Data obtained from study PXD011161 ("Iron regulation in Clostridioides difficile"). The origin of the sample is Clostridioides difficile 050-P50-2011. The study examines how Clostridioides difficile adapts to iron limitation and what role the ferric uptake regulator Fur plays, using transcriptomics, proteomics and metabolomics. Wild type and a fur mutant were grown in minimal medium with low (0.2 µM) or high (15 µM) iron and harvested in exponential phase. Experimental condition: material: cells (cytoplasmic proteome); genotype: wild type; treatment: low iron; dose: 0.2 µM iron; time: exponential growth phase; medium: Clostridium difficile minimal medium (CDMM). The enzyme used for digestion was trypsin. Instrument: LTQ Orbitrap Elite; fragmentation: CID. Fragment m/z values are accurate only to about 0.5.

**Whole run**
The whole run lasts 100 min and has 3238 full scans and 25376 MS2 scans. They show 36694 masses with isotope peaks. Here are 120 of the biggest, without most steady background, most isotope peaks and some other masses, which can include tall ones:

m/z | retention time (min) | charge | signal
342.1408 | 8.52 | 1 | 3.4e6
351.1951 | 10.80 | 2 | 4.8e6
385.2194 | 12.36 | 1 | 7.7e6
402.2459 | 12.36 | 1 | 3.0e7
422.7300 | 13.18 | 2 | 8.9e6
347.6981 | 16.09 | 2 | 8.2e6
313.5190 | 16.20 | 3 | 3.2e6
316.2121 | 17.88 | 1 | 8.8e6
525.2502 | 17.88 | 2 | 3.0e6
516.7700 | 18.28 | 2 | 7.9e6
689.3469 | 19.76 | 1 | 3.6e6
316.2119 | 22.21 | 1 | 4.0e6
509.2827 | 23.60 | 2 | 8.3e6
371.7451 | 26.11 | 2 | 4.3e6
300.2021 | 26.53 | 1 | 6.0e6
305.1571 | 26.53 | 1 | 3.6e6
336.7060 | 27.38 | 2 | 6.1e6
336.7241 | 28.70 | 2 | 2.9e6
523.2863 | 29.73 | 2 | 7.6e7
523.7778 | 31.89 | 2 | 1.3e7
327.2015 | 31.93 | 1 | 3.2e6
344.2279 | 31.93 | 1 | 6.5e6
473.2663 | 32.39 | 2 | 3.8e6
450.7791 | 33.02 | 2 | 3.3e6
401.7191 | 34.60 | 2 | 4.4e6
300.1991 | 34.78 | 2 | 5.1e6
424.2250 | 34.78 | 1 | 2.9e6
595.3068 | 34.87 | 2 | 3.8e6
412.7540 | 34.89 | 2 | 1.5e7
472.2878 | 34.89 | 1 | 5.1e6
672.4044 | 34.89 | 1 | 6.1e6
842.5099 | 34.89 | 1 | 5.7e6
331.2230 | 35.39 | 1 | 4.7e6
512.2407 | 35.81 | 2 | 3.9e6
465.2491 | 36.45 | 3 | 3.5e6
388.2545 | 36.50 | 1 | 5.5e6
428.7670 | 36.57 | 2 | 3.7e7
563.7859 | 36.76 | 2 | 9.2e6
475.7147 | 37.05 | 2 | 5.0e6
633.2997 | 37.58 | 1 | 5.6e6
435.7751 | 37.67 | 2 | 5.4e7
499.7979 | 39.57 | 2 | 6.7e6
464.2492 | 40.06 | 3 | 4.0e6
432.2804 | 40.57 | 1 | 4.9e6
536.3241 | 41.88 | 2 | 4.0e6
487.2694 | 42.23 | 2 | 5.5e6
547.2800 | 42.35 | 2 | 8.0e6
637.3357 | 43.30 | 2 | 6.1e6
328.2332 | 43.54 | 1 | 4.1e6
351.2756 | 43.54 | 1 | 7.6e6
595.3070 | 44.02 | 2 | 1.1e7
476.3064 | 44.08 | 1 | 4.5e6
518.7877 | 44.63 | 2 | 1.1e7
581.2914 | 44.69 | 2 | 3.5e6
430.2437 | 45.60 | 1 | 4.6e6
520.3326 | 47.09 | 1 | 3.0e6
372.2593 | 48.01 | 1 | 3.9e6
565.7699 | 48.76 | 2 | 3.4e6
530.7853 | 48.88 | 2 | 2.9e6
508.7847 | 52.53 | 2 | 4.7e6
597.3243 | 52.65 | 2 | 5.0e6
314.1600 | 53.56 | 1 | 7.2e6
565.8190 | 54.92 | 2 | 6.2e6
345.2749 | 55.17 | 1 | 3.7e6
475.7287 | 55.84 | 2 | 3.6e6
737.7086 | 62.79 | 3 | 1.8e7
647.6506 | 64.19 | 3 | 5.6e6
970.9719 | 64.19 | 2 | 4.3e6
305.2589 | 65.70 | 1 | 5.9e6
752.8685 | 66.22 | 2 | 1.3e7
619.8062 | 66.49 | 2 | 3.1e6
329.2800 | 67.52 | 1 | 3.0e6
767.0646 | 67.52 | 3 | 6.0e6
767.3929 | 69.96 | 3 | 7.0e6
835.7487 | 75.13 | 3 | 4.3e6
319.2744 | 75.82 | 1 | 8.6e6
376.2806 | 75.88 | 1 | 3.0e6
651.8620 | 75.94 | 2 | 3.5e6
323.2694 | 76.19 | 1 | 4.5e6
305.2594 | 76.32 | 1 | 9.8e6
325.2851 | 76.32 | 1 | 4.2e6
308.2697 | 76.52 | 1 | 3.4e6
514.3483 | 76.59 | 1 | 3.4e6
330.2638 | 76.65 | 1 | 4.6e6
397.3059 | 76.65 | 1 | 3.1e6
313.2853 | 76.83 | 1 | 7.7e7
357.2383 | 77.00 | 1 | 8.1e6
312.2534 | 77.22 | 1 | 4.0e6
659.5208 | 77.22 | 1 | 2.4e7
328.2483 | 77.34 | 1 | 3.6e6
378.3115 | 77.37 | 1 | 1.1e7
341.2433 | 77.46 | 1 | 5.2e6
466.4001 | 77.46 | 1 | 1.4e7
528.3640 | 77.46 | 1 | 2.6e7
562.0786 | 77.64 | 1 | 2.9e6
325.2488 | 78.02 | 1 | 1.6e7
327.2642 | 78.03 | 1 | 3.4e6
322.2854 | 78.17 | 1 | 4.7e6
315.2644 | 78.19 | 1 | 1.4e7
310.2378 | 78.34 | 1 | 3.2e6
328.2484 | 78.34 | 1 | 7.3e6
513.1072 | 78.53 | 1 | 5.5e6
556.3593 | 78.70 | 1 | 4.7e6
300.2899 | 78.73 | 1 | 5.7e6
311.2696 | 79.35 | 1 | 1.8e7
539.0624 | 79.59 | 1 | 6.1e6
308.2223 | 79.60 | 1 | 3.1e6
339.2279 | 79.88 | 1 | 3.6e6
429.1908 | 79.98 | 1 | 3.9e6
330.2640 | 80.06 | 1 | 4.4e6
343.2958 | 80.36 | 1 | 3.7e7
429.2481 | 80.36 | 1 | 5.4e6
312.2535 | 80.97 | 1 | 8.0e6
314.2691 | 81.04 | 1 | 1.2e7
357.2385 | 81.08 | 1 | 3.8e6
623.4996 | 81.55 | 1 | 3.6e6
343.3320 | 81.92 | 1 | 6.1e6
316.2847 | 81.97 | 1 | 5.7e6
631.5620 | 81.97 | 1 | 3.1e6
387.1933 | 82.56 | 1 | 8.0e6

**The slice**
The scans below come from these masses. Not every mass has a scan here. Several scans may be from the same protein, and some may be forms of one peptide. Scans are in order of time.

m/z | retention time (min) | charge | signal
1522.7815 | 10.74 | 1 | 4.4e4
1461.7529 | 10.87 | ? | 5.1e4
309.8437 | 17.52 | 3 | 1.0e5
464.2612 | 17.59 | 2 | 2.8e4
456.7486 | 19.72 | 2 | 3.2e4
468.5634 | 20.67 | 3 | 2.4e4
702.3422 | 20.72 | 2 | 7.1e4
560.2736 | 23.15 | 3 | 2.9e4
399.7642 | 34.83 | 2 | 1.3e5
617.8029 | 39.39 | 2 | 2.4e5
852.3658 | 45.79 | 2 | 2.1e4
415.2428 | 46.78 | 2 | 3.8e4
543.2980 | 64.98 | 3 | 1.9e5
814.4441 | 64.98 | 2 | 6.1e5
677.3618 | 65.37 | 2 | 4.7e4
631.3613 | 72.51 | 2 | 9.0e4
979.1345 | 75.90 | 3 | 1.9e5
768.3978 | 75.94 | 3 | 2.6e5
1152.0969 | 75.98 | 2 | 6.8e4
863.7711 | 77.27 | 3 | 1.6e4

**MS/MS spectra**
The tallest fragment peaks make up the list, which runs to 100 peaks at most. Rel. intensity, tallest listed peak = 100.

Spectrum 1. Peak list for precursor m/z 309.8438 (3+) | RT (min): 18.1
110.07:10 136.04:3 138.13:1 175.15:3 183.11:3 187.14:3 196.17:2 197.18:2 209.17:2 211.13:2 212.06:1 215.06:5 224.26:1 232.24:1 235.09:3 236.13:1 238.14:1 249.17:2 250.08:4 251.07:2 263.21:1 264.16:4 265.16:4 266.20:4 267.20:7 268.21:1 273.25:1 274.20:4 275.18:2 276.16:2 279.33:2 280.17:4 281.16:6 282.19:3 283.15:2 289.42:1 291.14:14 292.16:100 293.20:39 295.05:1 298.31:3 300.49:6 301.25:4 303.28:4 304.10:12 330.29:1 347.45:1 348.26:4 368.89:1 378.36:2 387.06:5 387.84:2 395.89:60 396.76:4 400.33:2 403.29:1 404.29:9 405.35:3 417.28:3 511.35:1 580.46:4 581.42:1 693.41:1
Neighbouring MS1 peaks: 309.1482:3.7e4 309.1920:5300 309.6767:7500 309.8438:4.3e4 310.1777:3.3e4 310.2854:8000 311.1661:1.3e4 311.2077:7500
Hits:
* HPLYNKR (prob. 99%)
Fragment assignments: [(110.07, "H immonium"), (136.04, "Y immonium"), (175.15, "y1"), (235.09, "b2"), (291.14, "y4^2+"), (303.28, "y2"), (304.10, "p-18^3+"), (348.26, "b3"), (395.89, "y6^2+"), (400.33, "y3-17"), (417.28, "y3"), (580.46, "y4"), (581.42, "y4 iso1")]

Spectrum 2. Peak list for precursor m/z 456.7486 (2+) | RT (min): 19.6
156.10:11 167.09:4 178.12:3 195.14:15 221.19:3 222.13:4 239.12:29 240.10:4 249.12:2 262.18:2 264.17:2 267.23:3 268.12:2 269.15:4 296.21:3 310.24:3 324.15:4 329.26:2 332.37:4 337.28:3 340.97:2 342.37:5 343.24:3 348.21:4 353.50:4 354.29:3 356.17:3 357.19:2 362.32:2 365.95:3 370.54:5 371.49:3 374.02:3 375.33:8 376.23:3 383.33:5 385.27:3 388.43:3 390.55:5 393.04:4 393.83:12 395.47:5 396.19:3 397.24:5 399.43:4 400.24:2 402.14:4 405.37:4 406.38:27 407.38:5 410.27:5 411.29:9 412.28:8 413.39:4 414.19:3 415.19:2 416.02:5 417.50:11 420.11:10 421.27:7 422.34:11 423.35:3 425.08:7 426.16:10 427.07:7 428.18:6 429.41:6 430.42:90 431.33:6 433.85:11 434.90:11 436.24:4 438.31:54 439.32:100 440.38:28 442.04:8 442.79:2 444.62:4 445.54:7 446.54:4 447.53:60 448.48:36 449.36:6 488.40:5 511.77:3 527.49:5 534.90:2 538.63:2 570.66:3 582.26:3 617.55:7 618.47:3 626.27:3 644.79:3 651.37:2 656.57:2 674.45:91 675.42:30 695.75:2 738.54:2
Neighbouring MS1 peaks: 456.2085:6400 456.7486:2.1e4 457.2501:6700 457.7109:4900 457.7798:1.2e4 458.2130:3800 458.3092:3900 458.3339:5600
Hits:
* THGEILSR (prob. 99%)
Fragment assignments: [(221.19, "b2-18"), (239.12, "b2"), (262.18, "y2"), (296.21, "b3"), (375.33, "y3"), (406.38, "y7^2+"), (447.53, "p-18^2+"), (488.40, "y4"), (651.37, "b6"), (674.45, "y6"), (675.42, "y6 iso1"), (738.54, "b7")]

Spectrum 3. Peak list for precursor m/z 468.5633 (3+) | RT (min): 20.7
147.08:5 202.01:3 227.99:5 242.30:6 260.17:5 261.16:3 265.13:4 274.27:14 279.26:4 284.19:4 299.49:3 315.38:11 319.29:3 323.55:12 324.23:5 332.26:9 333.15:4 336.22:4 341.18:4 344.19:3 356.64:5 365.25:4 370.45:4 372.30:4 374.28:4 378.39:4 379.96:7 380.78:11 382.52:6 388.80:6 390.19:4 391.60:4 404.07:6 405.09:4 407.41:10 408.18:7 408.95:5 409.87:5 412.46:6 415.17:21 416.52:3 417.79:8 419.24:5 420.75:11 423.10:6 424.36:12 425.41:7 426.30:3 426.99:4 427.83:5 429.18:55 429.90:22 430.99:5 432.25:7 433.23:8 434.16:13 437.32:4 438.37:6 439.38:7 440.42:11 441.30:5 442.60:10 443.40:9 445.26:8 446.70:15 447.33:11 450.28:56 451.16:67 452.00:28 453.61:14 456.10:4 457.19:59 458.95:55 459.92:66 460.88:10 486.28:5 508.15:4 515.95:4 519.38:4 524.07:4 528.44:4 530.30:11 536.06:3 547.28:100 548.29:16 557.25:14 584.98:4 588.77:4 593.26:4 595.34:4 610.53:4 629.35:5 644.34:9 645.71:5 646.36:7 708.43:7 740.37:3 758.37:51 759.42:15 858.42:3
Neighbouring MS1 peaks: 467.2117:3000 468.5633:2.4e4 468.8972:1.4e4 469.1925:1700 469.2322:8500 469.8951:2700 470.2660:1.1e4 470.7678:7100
Hits:
* LNEEASNVSQGQK (prob. 99%)
Fragment assignments: [(147.08, "y1"), (274.27, "y5^2+"), (323.55, "y6^2+"), (332.26, "y3"), (380.78, "y7^2+"), (424.36, "y8^2+"), (429.18, "b8^2+"), (459.92, "y9^2+"), (486.28, "b4"), (530.30, "y5-17"), (547.28, "y5"), (548.29, "y5 iso1"), (557.25, "b5"), (644.34, "b6"), (646.36, "y6"), (758.37, "b7"), (759.42, "b7 iso1")]

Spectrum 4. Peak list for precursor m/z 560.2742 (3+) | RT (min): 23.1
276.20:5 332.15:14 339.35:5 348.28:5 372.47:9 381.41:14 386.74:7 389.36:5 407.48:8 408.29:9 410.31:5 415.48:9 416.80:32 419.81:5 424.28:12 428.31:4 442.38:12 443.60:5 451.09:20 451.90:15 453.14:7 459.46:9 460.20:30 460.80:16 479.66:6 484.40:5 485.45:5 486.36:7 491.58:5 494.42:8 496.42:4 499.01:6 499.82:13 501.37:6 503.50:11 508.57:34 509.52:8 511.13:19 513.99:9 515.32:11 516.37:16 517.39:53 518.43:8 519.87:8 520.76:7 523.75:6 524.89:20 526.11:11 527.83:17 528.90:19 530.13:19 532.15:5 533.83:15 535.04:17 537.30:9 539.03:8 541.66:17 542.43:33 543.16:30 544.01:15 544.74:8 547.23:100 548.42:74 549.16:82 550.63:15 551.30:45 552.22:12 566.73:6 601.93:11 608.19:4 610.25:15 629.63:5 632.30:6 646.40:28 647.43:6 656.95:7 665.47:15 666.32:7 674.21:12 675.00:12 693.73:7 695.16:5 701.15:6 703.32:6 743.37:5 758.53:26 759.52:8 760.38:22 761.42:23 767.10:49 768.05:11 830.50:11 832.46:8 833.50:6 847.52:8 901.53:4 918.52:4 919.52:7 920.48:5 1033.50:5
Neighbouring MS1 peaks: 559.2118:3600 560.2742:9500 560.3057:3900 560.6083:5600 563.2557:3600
Relative to scan 3, this peptide measures about 275.13 Da heavier. Shared peaks include that scan's y3, y5, y6 and y8^2+. Shifted by that mass, divided by the ion's charge: that scan's b4 to 761.42 (b6 here), b5 to 832.46 (b7 here), b6 to 919.52 (b8 here), b7 to 1033.50 (b9 here), b8^2+ to 566.73 (b10^2+ here).
Hits:
* M[Oxidation]KLNEEASNVSQGQK (prob. 99%)
Fragment assignments: [(276.20, "b2"), (332.15, "y3"), (389.36, "b3"), (416.80, "b7^2+"), (424.28, "y8^2+"), (517.39, "b9^2+"), (547.23, "y5"), (566.73, "b10^2+"), (610.25, "b11^2+"), (632.30, "b5"), (646.40, "y6"), (647.43, "y6 iso1"), (665.47, "b12-18^2+"), (674.21, "b12^2+"), (760.38, "y7"), (761.42, "b6"), (767.10, "b14^2+"), (832.46, "b7"), (833.50, "b7 iso1"), (847.52, "y8"), (918.52, "y9"), (919.52, "b8"), (920.48, "b8 iso1"), (1033.50, "b9")]

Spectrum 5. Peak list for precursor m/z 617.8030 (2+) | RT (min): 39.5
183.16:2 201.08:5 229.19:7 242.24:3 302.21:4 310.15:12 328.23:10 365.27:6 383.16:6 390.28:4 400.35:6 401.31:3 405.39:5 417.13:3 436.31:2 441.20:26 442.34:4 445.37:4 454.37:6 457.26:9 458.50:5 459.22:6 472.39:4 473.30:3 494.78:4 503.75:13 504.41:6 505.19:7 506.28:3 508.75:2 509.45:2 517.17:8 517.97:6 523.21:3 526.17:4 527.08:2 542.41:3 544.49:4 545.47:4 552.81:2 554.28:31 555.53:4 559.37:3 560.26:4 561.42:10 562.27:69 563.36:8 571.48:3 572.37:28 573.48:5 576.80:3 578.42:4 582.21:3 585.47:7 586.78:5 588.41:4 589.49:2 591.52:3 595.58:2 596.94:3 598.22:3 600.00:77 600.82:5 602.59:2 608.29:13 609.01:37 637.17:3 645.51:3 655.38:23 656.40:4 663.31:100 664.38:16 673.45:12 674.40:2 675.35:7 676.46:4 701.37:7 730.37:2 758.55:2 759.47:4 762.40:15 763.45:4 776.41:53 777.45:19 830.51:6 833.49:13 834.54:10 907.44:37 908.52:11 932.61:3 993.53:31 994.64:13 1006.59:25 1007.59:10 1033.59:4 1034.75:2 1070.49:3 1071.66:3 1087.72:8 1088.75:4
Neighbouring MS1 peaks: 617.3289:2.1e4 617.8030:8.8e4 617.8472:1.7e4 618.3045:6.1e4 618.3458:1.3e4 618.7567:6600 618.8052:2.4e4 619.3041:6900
Hits:
* EVVMLTGDNEK (prob. 99%)
Fragment assignments: [(201.08, "a2"), (229.19, "b2"), (310.15, "b3-18"), (328.23, "b3"), (390.28, "y3"), (441.20, "b4-18"), (442.34, "b4-18 iso1"), (459.22, "b4"), (503.75, "y9^2+"), (505.19, "y4"), (506.28, "y4 iso1"), (554.28, "b5-18"), (562.27, "y5"), (563.36, "y5 iso1"), (572.37, "b5"), (573.48, "b5 iso1"), (609.01, "p-18^2+"), (655.38, "b6-18"), (656.40, "b6-18 iso1"), (663.31, "y6"), (664.38, "y6 iso1"), (673.45, "b6"), (674.40, "b6 iso1"), (730.37, "b7"), (776.41, "y7"), (777.45, "y7 iso1"), (907.44, "y8"), (908.52, "y8 iso1"), (1006.59, "y9"), (1007.59, "y9 iso1"), (1070.49, "b10-18")]

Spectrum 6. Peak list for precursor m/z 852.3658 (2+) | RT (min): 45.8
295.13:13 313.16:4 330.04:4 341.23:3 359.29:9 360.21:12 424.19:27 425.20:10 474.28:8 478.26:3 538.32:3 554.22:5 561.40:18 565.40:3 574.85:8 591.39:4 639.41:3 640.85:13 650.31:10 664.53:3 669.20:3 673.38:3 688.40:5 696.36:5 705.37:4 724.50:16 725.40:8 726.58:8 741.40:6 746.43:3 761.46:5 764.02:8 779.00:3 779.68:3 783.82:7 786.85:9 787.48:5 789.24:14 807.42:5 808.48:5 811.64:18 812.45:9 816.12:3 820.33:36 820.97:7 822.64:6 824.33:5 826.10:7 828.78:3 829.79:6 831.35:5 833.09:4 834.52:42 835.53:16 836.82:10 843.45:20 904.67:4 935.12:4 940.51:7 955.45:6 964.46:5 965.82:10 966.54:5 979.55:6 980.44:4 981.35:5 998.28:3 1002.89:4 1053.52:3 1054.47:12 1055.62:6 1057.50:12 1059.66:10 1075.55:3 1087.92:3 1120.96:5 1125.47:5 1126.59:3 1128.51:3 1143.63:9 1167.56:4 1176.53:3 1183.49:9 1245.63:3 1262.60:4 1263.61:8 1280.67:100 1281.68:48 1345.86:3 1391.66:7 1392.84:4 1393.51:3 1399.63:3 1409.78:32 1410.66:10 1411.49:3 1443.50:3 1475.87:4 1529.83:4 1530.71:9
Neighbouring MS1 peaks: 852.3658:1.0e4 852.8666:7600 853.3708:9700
Hits:
* FM[Oxidation]EPENSEYSDALR (prob. 99%)
Fragment assignments: [(295.13, "b2"), (359.29, "y3"), (424.19, "b3"), (425.20, "b3 iso1"), (474.28, "y4"), (561.40, "y5"), (640.85, "y11^2+"), (650.31, "b5"), (705.37, "y12^2+"), (724.50, "y6"), (725.40, "y6 iso1"), (746.43, "b6-18"), (843.45, "p-18^2+"), (940.51, "y8"), (980.44, "b8"), (1054.47, "y9"), (1055.62, "y9 iso1"), (1125.47, "b9-18"), (1143.63, "b9"), (1183.49, "y10"), (1262.60, "y11-18"), (1263.61, "y11-17"), (1280.67, "y11"), (1281.68, "y11 iso1"), (1391.66, "y12-18"), (1392.84, "y12-18 iso1"), (1399.63, "b12-17"), (1409.78, "y12"), (1410.66, "y12 iso1")]

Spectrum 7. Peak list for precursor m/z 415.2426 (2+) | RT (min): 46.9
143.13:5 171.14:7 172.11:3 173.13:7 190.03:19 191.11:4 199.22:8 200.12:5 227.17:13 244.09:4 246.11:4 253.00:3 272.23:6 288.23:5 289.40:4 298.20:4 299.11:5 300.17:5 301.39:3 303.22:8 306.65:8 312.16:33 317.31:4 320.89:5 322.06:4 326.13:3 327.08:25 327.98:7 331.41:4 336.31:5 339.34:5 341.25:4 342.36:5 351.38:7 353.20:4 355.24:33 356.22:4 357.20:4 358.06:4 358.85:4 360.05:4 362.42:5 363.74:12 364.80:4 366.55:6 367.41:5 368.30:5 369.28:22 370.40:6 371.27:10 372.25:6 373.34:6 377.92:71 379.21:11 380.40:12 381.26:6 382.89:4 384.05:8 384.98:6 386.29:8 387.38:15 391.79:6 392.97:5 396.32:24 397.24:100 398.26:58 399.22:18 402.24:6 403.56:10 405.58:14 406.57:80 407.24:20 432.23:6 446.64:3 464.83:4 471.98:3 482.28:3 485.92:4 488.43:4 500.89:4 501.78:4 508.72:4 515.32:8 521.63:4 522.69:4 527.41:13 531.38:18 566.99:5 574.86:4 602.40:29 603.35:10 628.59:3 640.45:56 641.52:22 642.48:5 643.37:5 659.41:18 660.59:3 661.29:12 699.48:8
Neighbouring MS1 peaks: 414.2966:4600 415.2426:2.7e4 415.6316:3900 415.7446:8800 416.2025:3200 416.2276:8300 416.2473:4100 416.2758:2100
Hits:
* GLKDIING (prob. 65%)
Fragment assignments: [(143.13, "a2"), (171.14, "b2"), (190.03, "y2"), (303.22, "y3"), (377.92, "b7^2+ or y7-18^2+"), (396.32, "b4-18"), (397.24, "b4-17"), (406.57, "p-18^2+"), (527.41, "b5"), (531.38, "y5"), (640.45, "b6"), (641.52, "b6 iso1"), (659.41, "y6"), (660.59, "y6 iso1")]

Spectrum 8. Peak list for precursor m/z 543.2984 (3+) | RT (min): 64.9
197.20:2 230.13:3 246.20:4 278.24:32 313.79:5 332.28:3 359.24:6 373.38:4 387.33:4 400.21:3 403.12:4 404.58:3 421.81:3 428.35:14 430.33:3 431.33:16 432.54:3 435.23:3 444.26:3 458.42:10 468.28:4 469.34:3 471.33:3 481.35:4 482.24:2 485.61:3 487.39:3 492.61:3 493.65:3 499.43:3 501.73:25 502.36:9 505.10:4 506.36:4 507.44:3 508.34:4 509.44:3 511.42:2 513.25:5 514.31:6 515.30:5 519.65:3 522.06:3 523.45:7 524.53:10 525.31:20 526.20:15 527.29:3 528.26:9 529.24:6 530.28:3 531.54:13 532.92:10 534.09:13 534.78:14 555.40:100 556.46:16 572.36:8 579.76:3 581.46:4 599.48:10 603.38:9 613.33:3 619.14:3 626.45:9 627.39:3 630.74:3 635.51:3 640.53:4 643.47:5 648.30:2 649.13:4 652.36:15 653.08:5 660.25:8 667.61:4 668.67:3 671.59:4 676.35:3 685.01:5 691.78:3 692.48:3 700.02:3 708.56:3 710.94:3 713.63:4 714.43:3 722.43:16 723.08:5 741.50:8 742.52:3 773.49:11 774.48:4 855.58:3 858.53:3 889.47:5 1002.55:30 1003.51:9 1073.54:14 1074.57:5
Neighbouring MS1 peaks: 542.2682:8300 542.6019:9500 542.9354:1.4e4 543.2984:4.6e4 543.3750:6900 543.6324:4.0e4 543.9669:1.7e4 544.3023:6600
Hits:
* IAFVGDGINDAPVLAR (prob. 99%)
Fragment assignments: [(246.20, "y2"), (278.24, "y5^2+"), (332.28, "b3"), (359.24, "y3"), (428.35, "y8^2+"), (431.33, "b4"), (458.42, "y4"), (501.73, "b10^2+"), (528.26, "b11-18^2+"), (555.40, "y5"), (556.46, "y5 iso1"), (599.48, "y12^2+"), (603.38, "b6"), (626.45, "y6"), (627.39, "y6 iso1"), (722.43, "y14^2+"), (741.50, "y7"), (742.52, "y7 iso1"), (773.49, "b8"), (774.48, "b8 iso1"), (855.58, "y8"), (1002.55, "b10"), (1003.51, "b10 iso1"), (1073.54, "b11"), (1074.57, "b11 iso1")]

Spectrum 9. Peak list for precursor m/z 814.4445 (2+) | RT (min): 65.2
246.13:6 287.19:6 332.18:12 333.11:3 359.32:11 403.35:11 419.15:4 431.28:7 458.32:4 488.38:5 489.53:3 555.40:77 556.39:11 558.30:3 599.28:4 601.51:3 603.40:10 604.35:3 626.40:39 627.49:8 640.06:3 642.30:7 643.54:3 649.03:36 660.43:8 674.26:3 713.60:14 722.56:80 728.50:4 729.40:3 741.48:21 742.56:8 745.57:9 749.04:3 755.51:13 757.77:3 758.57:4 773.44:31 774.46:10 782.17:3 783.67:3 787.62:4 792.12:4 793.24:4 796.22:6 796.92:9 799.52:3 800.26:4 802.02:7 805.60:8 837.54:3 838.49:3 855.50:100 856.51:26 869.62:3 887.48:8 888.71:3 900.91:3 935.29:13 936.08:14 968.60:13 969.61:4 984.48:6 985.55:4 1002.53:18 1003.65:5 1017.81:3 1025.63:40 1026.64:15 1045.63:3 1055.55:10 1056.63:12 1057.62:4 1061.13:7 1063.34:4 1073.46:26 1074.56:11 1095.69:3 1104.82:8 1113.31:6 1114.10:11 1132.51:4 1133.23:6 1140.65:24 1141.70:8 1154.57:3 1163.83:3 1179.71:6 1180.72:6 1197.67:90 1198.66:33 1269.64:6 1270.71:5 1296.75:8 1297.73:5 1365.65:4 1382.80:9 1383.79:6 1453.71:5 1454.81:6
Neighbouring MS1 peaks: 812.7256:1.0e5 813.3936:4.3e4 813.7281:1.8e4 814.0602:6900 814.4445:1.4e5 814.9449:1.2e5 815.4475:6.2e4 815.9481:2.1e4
The same neutral mass as scan 8, at another charge and at about the same time. Recurring here: that scan's y2, y3, y4, y5, y6, y7, y8 and y14^2+.
Hits:
* IAFVGDGINDAPVLAR (prob. 99%)
Fragment assignments: [(246.13, "y2"), (332.18, "b3"), (359.32, "y3"), (403.35, "a4"), (431.28, "b4"), (458.32, "y4"), (488.38, "b5"), (555.40, "y5"), (556.39, "y5 iso1"), (603.40, "b6"), (604.35, "b6 iso1"), (626.40, "y6"), (627.49, "y6 iso1"), (642.30, "b7-18"), (649.03, "y13^2+"), (660.43, "b7"), (713.60, "y14-18^2+"), (722.56, "y14^2+"), (741.48, "y7"), (742.56, "y7 iso1"), (755.51, "b8-18"), (773.44, "b8"), (774.46, "b8 iso1"), (805.60, "p-18^2+"), (837.54, "y8-18"), (838.49, "y8-17"), (855.50, "y8"), (856.51, "y8 iso1"), (887.48, "b9"), (968.60, "y9"), (969.61, "y9 iso1"), (984.48, "b10-18"), (1002.53, "b10"), (1003.65, "b10 iso1"), (1025.63, "y10"), (1026.64, "y10 iso1"), (1055.55, "b11-18"), (1056.63, "b11-17"), (1057.62, "b11-17 iso1"), (1073.46, "b11"), (1074.56, "b11 iso1"), (1140.65, "y11"), (1141.70, "y11 iso1"), (1179.71, "y12-18"), (1197.67, "y12"), (1198.66, "y12 iso1"), (1269.64, "b13"), (1270.71, "b13 iso1"), (1296.75, "y13"), (1297.73, "y13 iso1"), (1365.65, "b14-17"), (1382.80, "b14"), (1383.79, "b14 iso1")]

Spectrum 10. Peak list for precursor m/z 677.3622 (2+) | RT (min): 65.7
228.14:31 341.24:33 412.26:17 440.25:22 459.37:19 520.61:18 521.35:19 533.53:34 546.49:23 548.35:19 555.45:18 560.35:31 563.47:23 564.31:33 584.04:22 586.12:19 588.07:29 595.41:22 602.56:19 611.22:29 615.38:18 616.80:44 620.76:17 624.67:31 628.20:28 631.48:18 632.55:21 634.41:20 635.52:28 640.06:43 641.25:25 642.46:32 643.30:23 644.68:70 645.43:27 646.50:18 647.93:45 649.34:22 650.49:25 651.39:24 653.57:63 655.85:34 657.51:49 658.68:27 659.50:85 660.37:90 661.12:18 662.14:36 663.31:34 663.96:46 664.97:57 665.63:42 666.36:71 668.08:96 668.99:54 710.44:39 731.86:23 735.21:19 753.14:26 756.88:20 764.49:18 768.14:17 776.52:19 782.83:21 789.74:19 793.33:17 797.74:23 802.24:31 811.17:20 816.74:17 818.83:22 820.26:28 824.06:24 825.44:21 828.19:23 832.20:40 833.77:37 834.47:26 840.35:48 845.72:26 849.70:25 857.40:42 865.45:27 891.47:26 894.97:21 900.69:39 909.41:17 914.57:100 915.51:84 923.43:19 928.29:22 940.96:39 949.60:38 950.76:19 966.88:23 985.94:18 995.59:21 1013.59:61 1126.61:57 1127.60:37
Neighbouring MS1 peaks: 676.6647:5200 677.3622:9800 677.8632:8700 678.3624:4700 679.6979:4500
Hits:
* VQLVGFGTFETR (prob. 99%)
Fragment assignments: [(228.14, "b2"), (341.24, "b3"), (440.25, "b4"), (628.20, "y11^2+"), (653.57, "y5"), (710.44, "y6"), (857.40, "y7"), (914.57, "y8"), (949.60, "b9"), (950.76, "b9 iso1"), (995.59, "y9-18"), (1013.59, "y9"), (1126.61, "y10"), (1127.60, "y10 iso1")]

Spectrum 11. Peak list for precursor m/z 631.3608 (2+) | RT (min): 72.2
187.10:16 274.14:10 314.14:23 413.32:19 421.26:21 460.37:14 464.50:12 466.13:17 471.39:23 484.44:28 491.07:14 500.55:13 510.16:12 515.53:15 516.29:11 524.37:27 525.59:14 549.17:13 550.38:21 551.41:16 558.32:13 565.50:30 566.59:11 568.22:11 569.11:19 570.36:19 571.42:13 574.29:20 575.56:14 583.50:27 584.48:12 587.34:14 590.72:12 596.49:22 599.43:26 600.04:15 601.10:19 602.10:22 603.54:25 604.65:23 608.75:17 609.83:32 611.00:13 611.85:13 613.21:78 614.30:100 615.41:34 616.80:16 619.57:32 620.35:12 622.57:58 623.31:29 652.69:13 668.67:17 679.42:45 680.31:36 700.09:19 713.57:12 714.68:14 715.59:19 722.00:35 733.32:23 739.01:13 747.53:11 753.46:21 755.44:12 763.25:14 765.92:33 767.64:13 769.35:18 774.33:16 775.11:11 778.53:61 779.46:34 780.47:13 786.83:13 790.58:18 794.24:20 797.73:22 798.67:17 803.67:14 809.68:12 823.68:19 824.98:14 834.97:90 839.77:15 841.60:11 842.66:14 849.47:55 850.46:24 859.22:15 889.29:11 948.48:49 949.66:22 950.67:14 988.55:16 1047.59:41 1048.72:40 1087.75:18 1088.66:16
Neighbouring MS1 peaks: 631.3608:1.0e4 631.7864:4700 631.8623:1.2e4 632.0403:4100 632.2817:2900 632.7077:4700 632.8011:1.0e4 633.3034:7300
Hits:
* TIVVAVEEFVR (prob. 99%)
Fragment assignments: [(187.10, "a2"), (274.14, "y2"), (314.14, "b3"), (413.32, "b4"), (421.26, "y3"), (484.44, "b5"), (550.38, "y4"), (565.50, "b6-18"), (566.59, "b6-18 iso1"), (583.50, "b6"), (584.48, "b6 iso1"), (622.57, "p-18^2+"), (679.42, "y5"), (778.53, "y6"), (779.46, "y6 iso1"), (841.60, "b8"), (849.47, "y7"), (850.46, "y7 iso1"), (948.48, "y8"), (949.66, "y8 iso1"), (988.55, "b9"), (1047.59, "y9"), (1087.75, "b10"), (1088.66, "b10 iso1")]

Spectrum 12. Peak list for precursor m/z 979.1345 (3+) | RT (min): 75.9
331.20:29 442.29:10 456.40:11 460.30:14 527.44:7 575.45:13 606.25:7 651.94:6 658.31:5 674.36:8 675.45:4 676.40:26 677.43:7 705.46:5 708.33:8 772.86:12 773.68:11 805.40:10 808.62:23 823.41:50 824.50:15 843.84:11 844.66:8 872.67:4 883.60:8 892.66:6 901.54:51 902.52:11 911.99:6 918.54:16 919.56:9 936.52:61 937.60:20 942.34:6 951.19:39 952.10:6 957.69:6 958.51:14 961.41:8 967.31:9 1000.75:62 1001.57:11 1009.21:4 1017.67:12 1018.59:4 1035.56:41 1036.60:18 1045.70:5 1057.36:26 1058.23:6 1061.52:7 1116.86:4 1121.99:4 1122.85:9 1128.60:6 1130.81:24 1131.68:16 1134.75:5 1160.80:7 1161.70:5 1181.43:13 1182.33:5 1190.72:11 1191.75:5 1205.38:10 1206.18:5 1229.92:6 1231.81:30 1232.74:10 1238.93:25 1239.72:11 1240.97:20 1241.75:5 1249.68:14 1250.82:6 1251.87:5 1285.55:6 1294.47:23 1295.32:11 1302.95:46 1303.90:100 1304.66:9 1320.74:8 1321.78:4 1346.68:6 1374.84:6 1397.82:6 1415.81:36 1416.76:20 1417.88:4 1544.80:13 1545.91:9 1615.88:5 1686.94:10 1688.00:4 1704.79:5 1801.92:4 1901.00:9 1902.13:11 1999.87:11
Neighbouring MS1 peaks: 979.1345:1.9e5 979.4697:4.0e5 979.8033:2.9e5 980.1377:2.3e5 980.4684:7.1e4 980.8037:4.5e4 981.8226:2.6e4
Hits:
* ADVGIAM[Oxidation]GGLGSDAAIEAADVVLM[Oxidation]TDEPSK (prob. 99%)
Fragment assignments: [(331.20, "y3"), (442.29, "y4-18"), (456.40, "b5"), (460.30, "y4"), (527.44, "b6"), (575.45, "y5"), (658.31, "y6-18"), (674.36, "b7"), (675.45, "b7 iso1"), (676.40, "y6"), (677.43, "y6 iso1"), (708.33, "b16^2+"), (772.86, "b17^2+"), (805.40, "y7-18"), (808.62, "b18^2+ or y15-18^2+"), (823.41, "y7"), (824.50, "y7 iso1"), (883.60, "b10-18"), (892.66, "b20-18^2+"), (901.54, "b10 or b20^2+"), (918.54, "y8-18"), (919.56, "y8-18 iso1"), (936.52, "y8"), (937.60, "y8 iso1"), (951.19, "b21^2+"), (958.51, "b11"), (1000.75, "b22^2+"), (1009.21, "y20-18^2+"), (1017.67, "y9-18 or a12"), (1035.56, "y9"), (1036.60, "y9 iso1"), (1045.70, "b12"), (1057.36, "b23^2+"), (1122.85, "y23-18^2+"), (1130.81, "b24^2+"), (1134.75, "y10"), (1181.43, "b25^2+"), (1205.38, "y24^2+"), (1238.93, "b26^2+"), (1240.97, "y25^2+"), (1249.68, "y11"), (1250.82, "y11 iso1"), (1294.47, "b27-18^2+"), (1302.95, "b27^2+"), (1320.74, "y12"), (1321.78, "y12 iso1"), (1397.82, "b16-18"), (1415.81, "b16"), (1416.76, "b16 iso1"), (1544.80, "b17"), (1545.91, "b17 iso1"), (1615.88, "b18"), (1686.94, "b19 or y16-18"), (1704.79, "y16"), (1801.92, "b20"), (1901.00, "b21"), (1902.13, "b21 iso1")]

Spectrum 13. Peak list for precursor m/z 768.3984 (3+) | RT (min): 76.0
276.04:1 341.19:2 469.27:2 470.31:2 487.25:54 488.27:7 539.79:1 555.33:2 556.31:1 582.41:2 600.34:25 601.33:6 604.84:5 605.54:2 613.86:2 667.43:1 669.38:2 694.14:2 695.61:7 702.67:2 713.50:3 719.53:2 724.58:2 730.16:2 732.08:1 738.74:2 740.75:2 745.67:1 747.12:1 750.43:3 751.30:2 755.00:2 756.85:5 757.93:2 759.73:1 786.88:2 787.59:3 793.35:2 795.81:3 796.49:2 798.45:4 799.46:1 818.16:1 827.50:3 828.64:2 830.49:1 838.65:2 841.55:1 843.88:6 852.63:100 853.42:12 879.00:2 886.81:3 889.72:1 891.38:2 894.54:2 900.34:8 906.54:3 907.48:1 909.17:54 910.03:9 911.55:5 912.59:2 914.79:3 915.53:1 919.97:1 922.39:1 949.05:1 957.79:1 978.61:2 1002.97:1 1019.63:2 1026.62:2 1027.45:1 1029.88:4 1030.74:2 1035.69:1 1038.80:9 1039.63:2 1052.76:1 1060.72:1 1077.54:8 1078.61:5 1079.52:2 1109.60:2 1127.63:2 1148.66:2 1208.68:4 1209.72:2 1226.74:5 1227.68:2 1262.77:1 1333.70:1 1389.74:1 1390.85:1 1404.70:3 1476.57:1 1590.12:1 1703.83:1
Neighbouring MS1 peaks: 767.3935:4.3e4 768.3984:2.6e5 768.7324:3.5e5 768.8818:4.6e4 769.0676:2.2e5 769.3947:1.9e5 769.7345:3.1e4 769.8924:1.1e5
Hits:
* NIAQELELDTVYSNLLPNEK (prob. 99%)
Fragment assignments: [(469.27, "y4-18"), (487.25, "y4"), (488.27, "y4 iso1"), (555.33, "b10-18^2+"), (600.34, "y5"), (601.33, "y5 iso1"), (604.84, "b11-18^2+"), (669.38, "b6"), (713.50, "y6"), (786.88, "b14-18^2+"), (798.45, "b7"), (799.46, "b7 iso1"), (827.50, "y7"), (828.64, "y7 iso1"), (852.63, "b15^2+"), (894.54, "b8-17"), (909.17, "b16^2+"), (911.55, "b8"), (912.59, "b8 iso1"), (1026.62, "b9"), (1027.45, "b9 iso1"), (1038.80, "y18^2+"), (1077.54, "y9"), (1078.61, "y9 iso1"), (1127.63, "b10"), (1208.68, "b11-18"), (1209.72, "b11-18 iso1"), (1226.74, "b11"), (1227.68, "b11 iso1")]

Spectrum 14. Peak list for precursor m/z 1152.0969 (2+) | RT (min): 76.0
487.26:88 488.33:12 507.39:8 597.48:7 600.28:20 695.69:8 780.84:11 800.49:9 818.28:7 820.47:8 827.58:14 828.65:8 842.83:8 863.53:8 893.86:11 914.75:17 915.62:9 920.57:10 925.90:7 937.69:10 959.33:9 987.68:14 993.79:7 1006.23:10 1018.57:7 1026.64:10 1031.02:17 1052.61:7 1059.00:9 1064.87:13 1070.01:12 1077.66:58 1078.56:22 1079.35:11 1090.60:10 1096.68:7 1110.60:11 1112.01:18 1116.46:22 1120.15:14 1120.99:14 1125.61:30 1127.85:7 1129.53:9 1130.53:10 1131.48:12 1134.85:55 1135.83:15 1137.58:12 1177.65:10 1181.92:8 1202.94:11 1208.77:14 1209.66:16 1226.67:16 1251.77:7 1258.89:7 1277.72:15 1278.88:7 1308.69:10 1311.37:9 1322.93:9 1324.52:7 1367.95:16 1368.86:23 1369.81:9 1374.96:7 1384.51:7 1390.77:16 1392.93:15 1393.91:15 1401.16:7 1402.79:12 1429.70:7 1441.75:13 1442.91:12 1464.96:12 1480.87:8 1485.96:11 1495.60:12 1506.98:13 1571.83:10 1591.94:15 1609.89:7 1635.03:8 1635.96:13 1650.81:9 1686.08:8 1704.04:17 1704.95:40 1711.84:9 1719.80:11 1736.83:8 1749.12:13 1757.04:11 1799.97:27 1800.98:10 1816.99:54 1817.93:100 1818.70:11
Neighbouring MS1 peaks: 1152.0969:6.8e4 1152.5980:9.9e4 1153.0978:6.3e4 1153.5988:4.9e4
Same neutral mass as scan 13, in a different charge state and at about the same time. The peaks in common include that scan's b9, b10, b11, y4, y5, y7 and y9.
Hits:
* NIAQELELDTVYSNLLPNEK (prob. 90%)
Fragment assignments: [(487.26, "y4"), (488.33, "y4 iso1"), (600.28, "y5"), (818.28, "y14^2+"), (827.58, "y7"), (828.65, "y7 iso1"), (914.75, "y8"), (915.62, "y8 iso1"), (1026.64, "b9"), (1077.66, "y9"), (1078.56, "y9 iso1"), (1110.60, "b10-17"), (1127.85, "b10"), (1208.77, "b11-18"), (1209.66, "b11-17"), (1226.67, "b11"), (1277.72, "y11"), (1278.88, "y11 iso1"), (1392.93, "y12"), (1393.91, "y12 iso1"), (1635.03, "y14"), (1704.04, "b15"), (1799.97, "b16-17"), (1800.98, "b16-17 iso1"), (1816.99, "b16")]

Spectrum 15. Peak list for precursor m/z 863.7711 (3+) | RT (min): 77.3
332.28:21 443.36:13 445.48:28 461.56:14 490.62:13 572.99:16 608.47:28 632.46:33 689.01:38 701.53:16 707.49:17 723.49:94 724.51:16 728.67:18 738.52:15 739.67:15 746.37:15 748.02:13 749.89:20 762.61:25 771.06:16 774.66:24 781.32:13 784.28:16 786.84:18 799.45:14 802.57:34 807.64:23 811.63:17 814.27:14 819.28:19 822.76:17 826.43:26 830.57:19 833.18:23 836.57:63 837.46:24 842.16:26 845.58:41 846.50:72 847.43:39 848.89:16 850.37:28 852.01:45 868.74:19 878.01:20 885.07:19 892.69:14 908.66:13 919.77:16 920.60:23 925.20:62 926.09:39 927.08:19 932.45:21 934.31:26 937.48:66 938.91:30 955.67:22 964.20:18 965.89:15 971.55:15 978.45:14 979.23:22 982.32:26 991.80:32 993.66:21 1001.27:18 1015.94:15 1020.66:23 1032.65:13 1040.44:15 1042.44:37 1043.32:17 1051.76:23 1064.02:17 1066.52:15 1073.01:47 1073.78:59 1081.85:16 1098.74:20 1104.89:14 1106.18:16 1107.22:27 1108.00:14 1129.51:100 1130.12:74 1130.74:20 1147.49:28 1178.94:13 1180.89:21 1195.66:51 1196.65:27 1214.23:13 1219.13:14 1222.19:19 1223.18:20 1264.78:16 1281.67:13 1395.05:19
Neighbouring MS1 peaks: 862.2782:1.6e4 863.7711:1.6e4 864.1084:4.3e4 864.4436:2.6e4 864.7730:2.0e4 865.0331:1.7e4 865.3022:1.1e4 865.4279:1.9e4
Hits:
* YVLIAM[Oxidation]GSVTETIEETIDYLNAK (prob. 99%)
Fragment assignments: [(332.28, "y3"), (445.48, "y4"), (608.47, "y5"), (632.46, "b12-18^2+"), (689.01, "b13-18^2+"), (707.49, "b6"), (723.49, "y6"), (724.51, "y6 iso1"), (762.61, "b14^2+"), (836.57, "y7"), (837.46, "y7 iso1"), (920.60, "y8-17"), (925.20, "b17-18^2+"), (934.31, "b17^2+"), (937.48, "y8"), (991.80, "b18^2+"), (1066.52, "y9"), (1073.01, "b19^2+"), (1129.51, "b20^2+"), (1195.66, "y10"), (1196.65, "y10 iso1"), (1222.19, "b22^2+"), (1281.67, "b12")]

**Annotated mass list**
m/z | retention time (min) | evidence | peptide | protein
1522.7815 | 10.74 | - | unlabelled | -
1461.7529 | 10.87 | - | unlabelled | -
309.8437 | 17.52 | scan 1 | HPLYNKR | rpsQ
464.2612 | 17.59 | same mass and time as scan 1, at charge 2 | HPLYNKR | rpsQ
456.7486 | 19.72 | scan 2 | THGEILSR | ABC transporter multidrug-family ATP-binding/permease (A0AB74R0Y3)
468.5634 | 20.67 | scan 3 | LNEEASNVSQGQK | ABC transporter multidrug-family ATP-binding/permease (A0AB74R0Y3)
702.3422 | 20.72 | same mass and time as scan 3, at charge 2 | LNEEASNVSQGQK | ABC transporter multidrug-family ATP-binding/permease (A0AB74R0Y3)
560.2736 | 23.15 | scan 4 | M[Oxidation]KLNEEASNVSQGQK | ABC transporter multidrug-family ATP-binding/permease (A0AB74R0Y3)
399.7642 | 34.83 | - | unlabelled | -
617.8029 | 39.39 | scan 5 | EVVMLTGDNEK | K/Mg/Cd/Cu/Zn/Na/Ca/Na/H-transporting P-type ATPase (Q18D50)
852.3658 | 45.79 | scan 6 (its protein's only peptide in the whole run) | FM[Oxidation]EPENSEYSDALR | Chaperone protein (A0AAX3H3W4) (rests on one peptide)
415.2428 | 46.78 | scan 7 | GLKDIING (uncertain) | hbs, if the peptide is right
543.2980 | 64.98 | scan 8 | IAFVGDGINDAPVLAR | K/Mg/Cd/Cu/Zn/Na/Ca/Na/H-transporting P-type ATPase (Q18D50)
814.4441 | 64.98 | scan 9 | IAFVGDGINDAPVLAR | K/Mg/Cd/Cu/Zn/Na/Ca/Na/H-transporting P-type ATPase (Q18D50)
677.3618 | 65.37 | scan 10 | VQLVGFGTFETR | hbs
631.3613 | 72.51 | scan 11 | TIVVAVEEFVR | rpsQ
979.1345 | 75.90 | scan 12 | ADVGIAM[Oxidation]GGLGSDAAIEAADVVLM[Oxidation]TDEPSK | K/Mg/Cd/Cu/Zn/Na/Ca/Na/H-transporting P-type ATPase (Q18D50)
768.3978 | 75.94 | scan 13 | NIAQELELDTVYSNLLPNEK | K/Mg/Cd/Cu/Zn/Na/Ca/Na/H-transporting P-type ATPase (Q18D50)
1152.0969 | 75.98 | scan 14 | NIAQELELDTVYSNLLPNEK | K/Mg/Cd/Cu/Zn/Na/Ca/Na/H-transporting P-type ATPase (Q18D50)
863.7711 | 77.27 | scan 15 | YVLIAM[Oxidation]GSVTETIEETIDYLNAK | pfo

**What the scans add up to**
- Scans 1 and 11: 2 peptides of Small ribosomal subunit protein uS17 (rpsQ, Q18CG8). These scans cover residues 21-38 of its 84 residues.
- Scans 2, 3 and 4: 3 peptides of ABC transporter multidrug-family ATP-binding/permease (SAMEA1402366_01021, A0AB74R0Y3). These scans cover residues 144-151 and 496-510 of its 610 residues.
- Scans 5, 8, 9, 12, 13 and 14: 4 peptides of K/Mg/Cd/Cu/Zn/Na/Ca/Na/H-transporting P-type ATPase (CD630_03130, Q18D50). These scans cover residues 637-647, 651-670 and 687-732 of its 795 residues.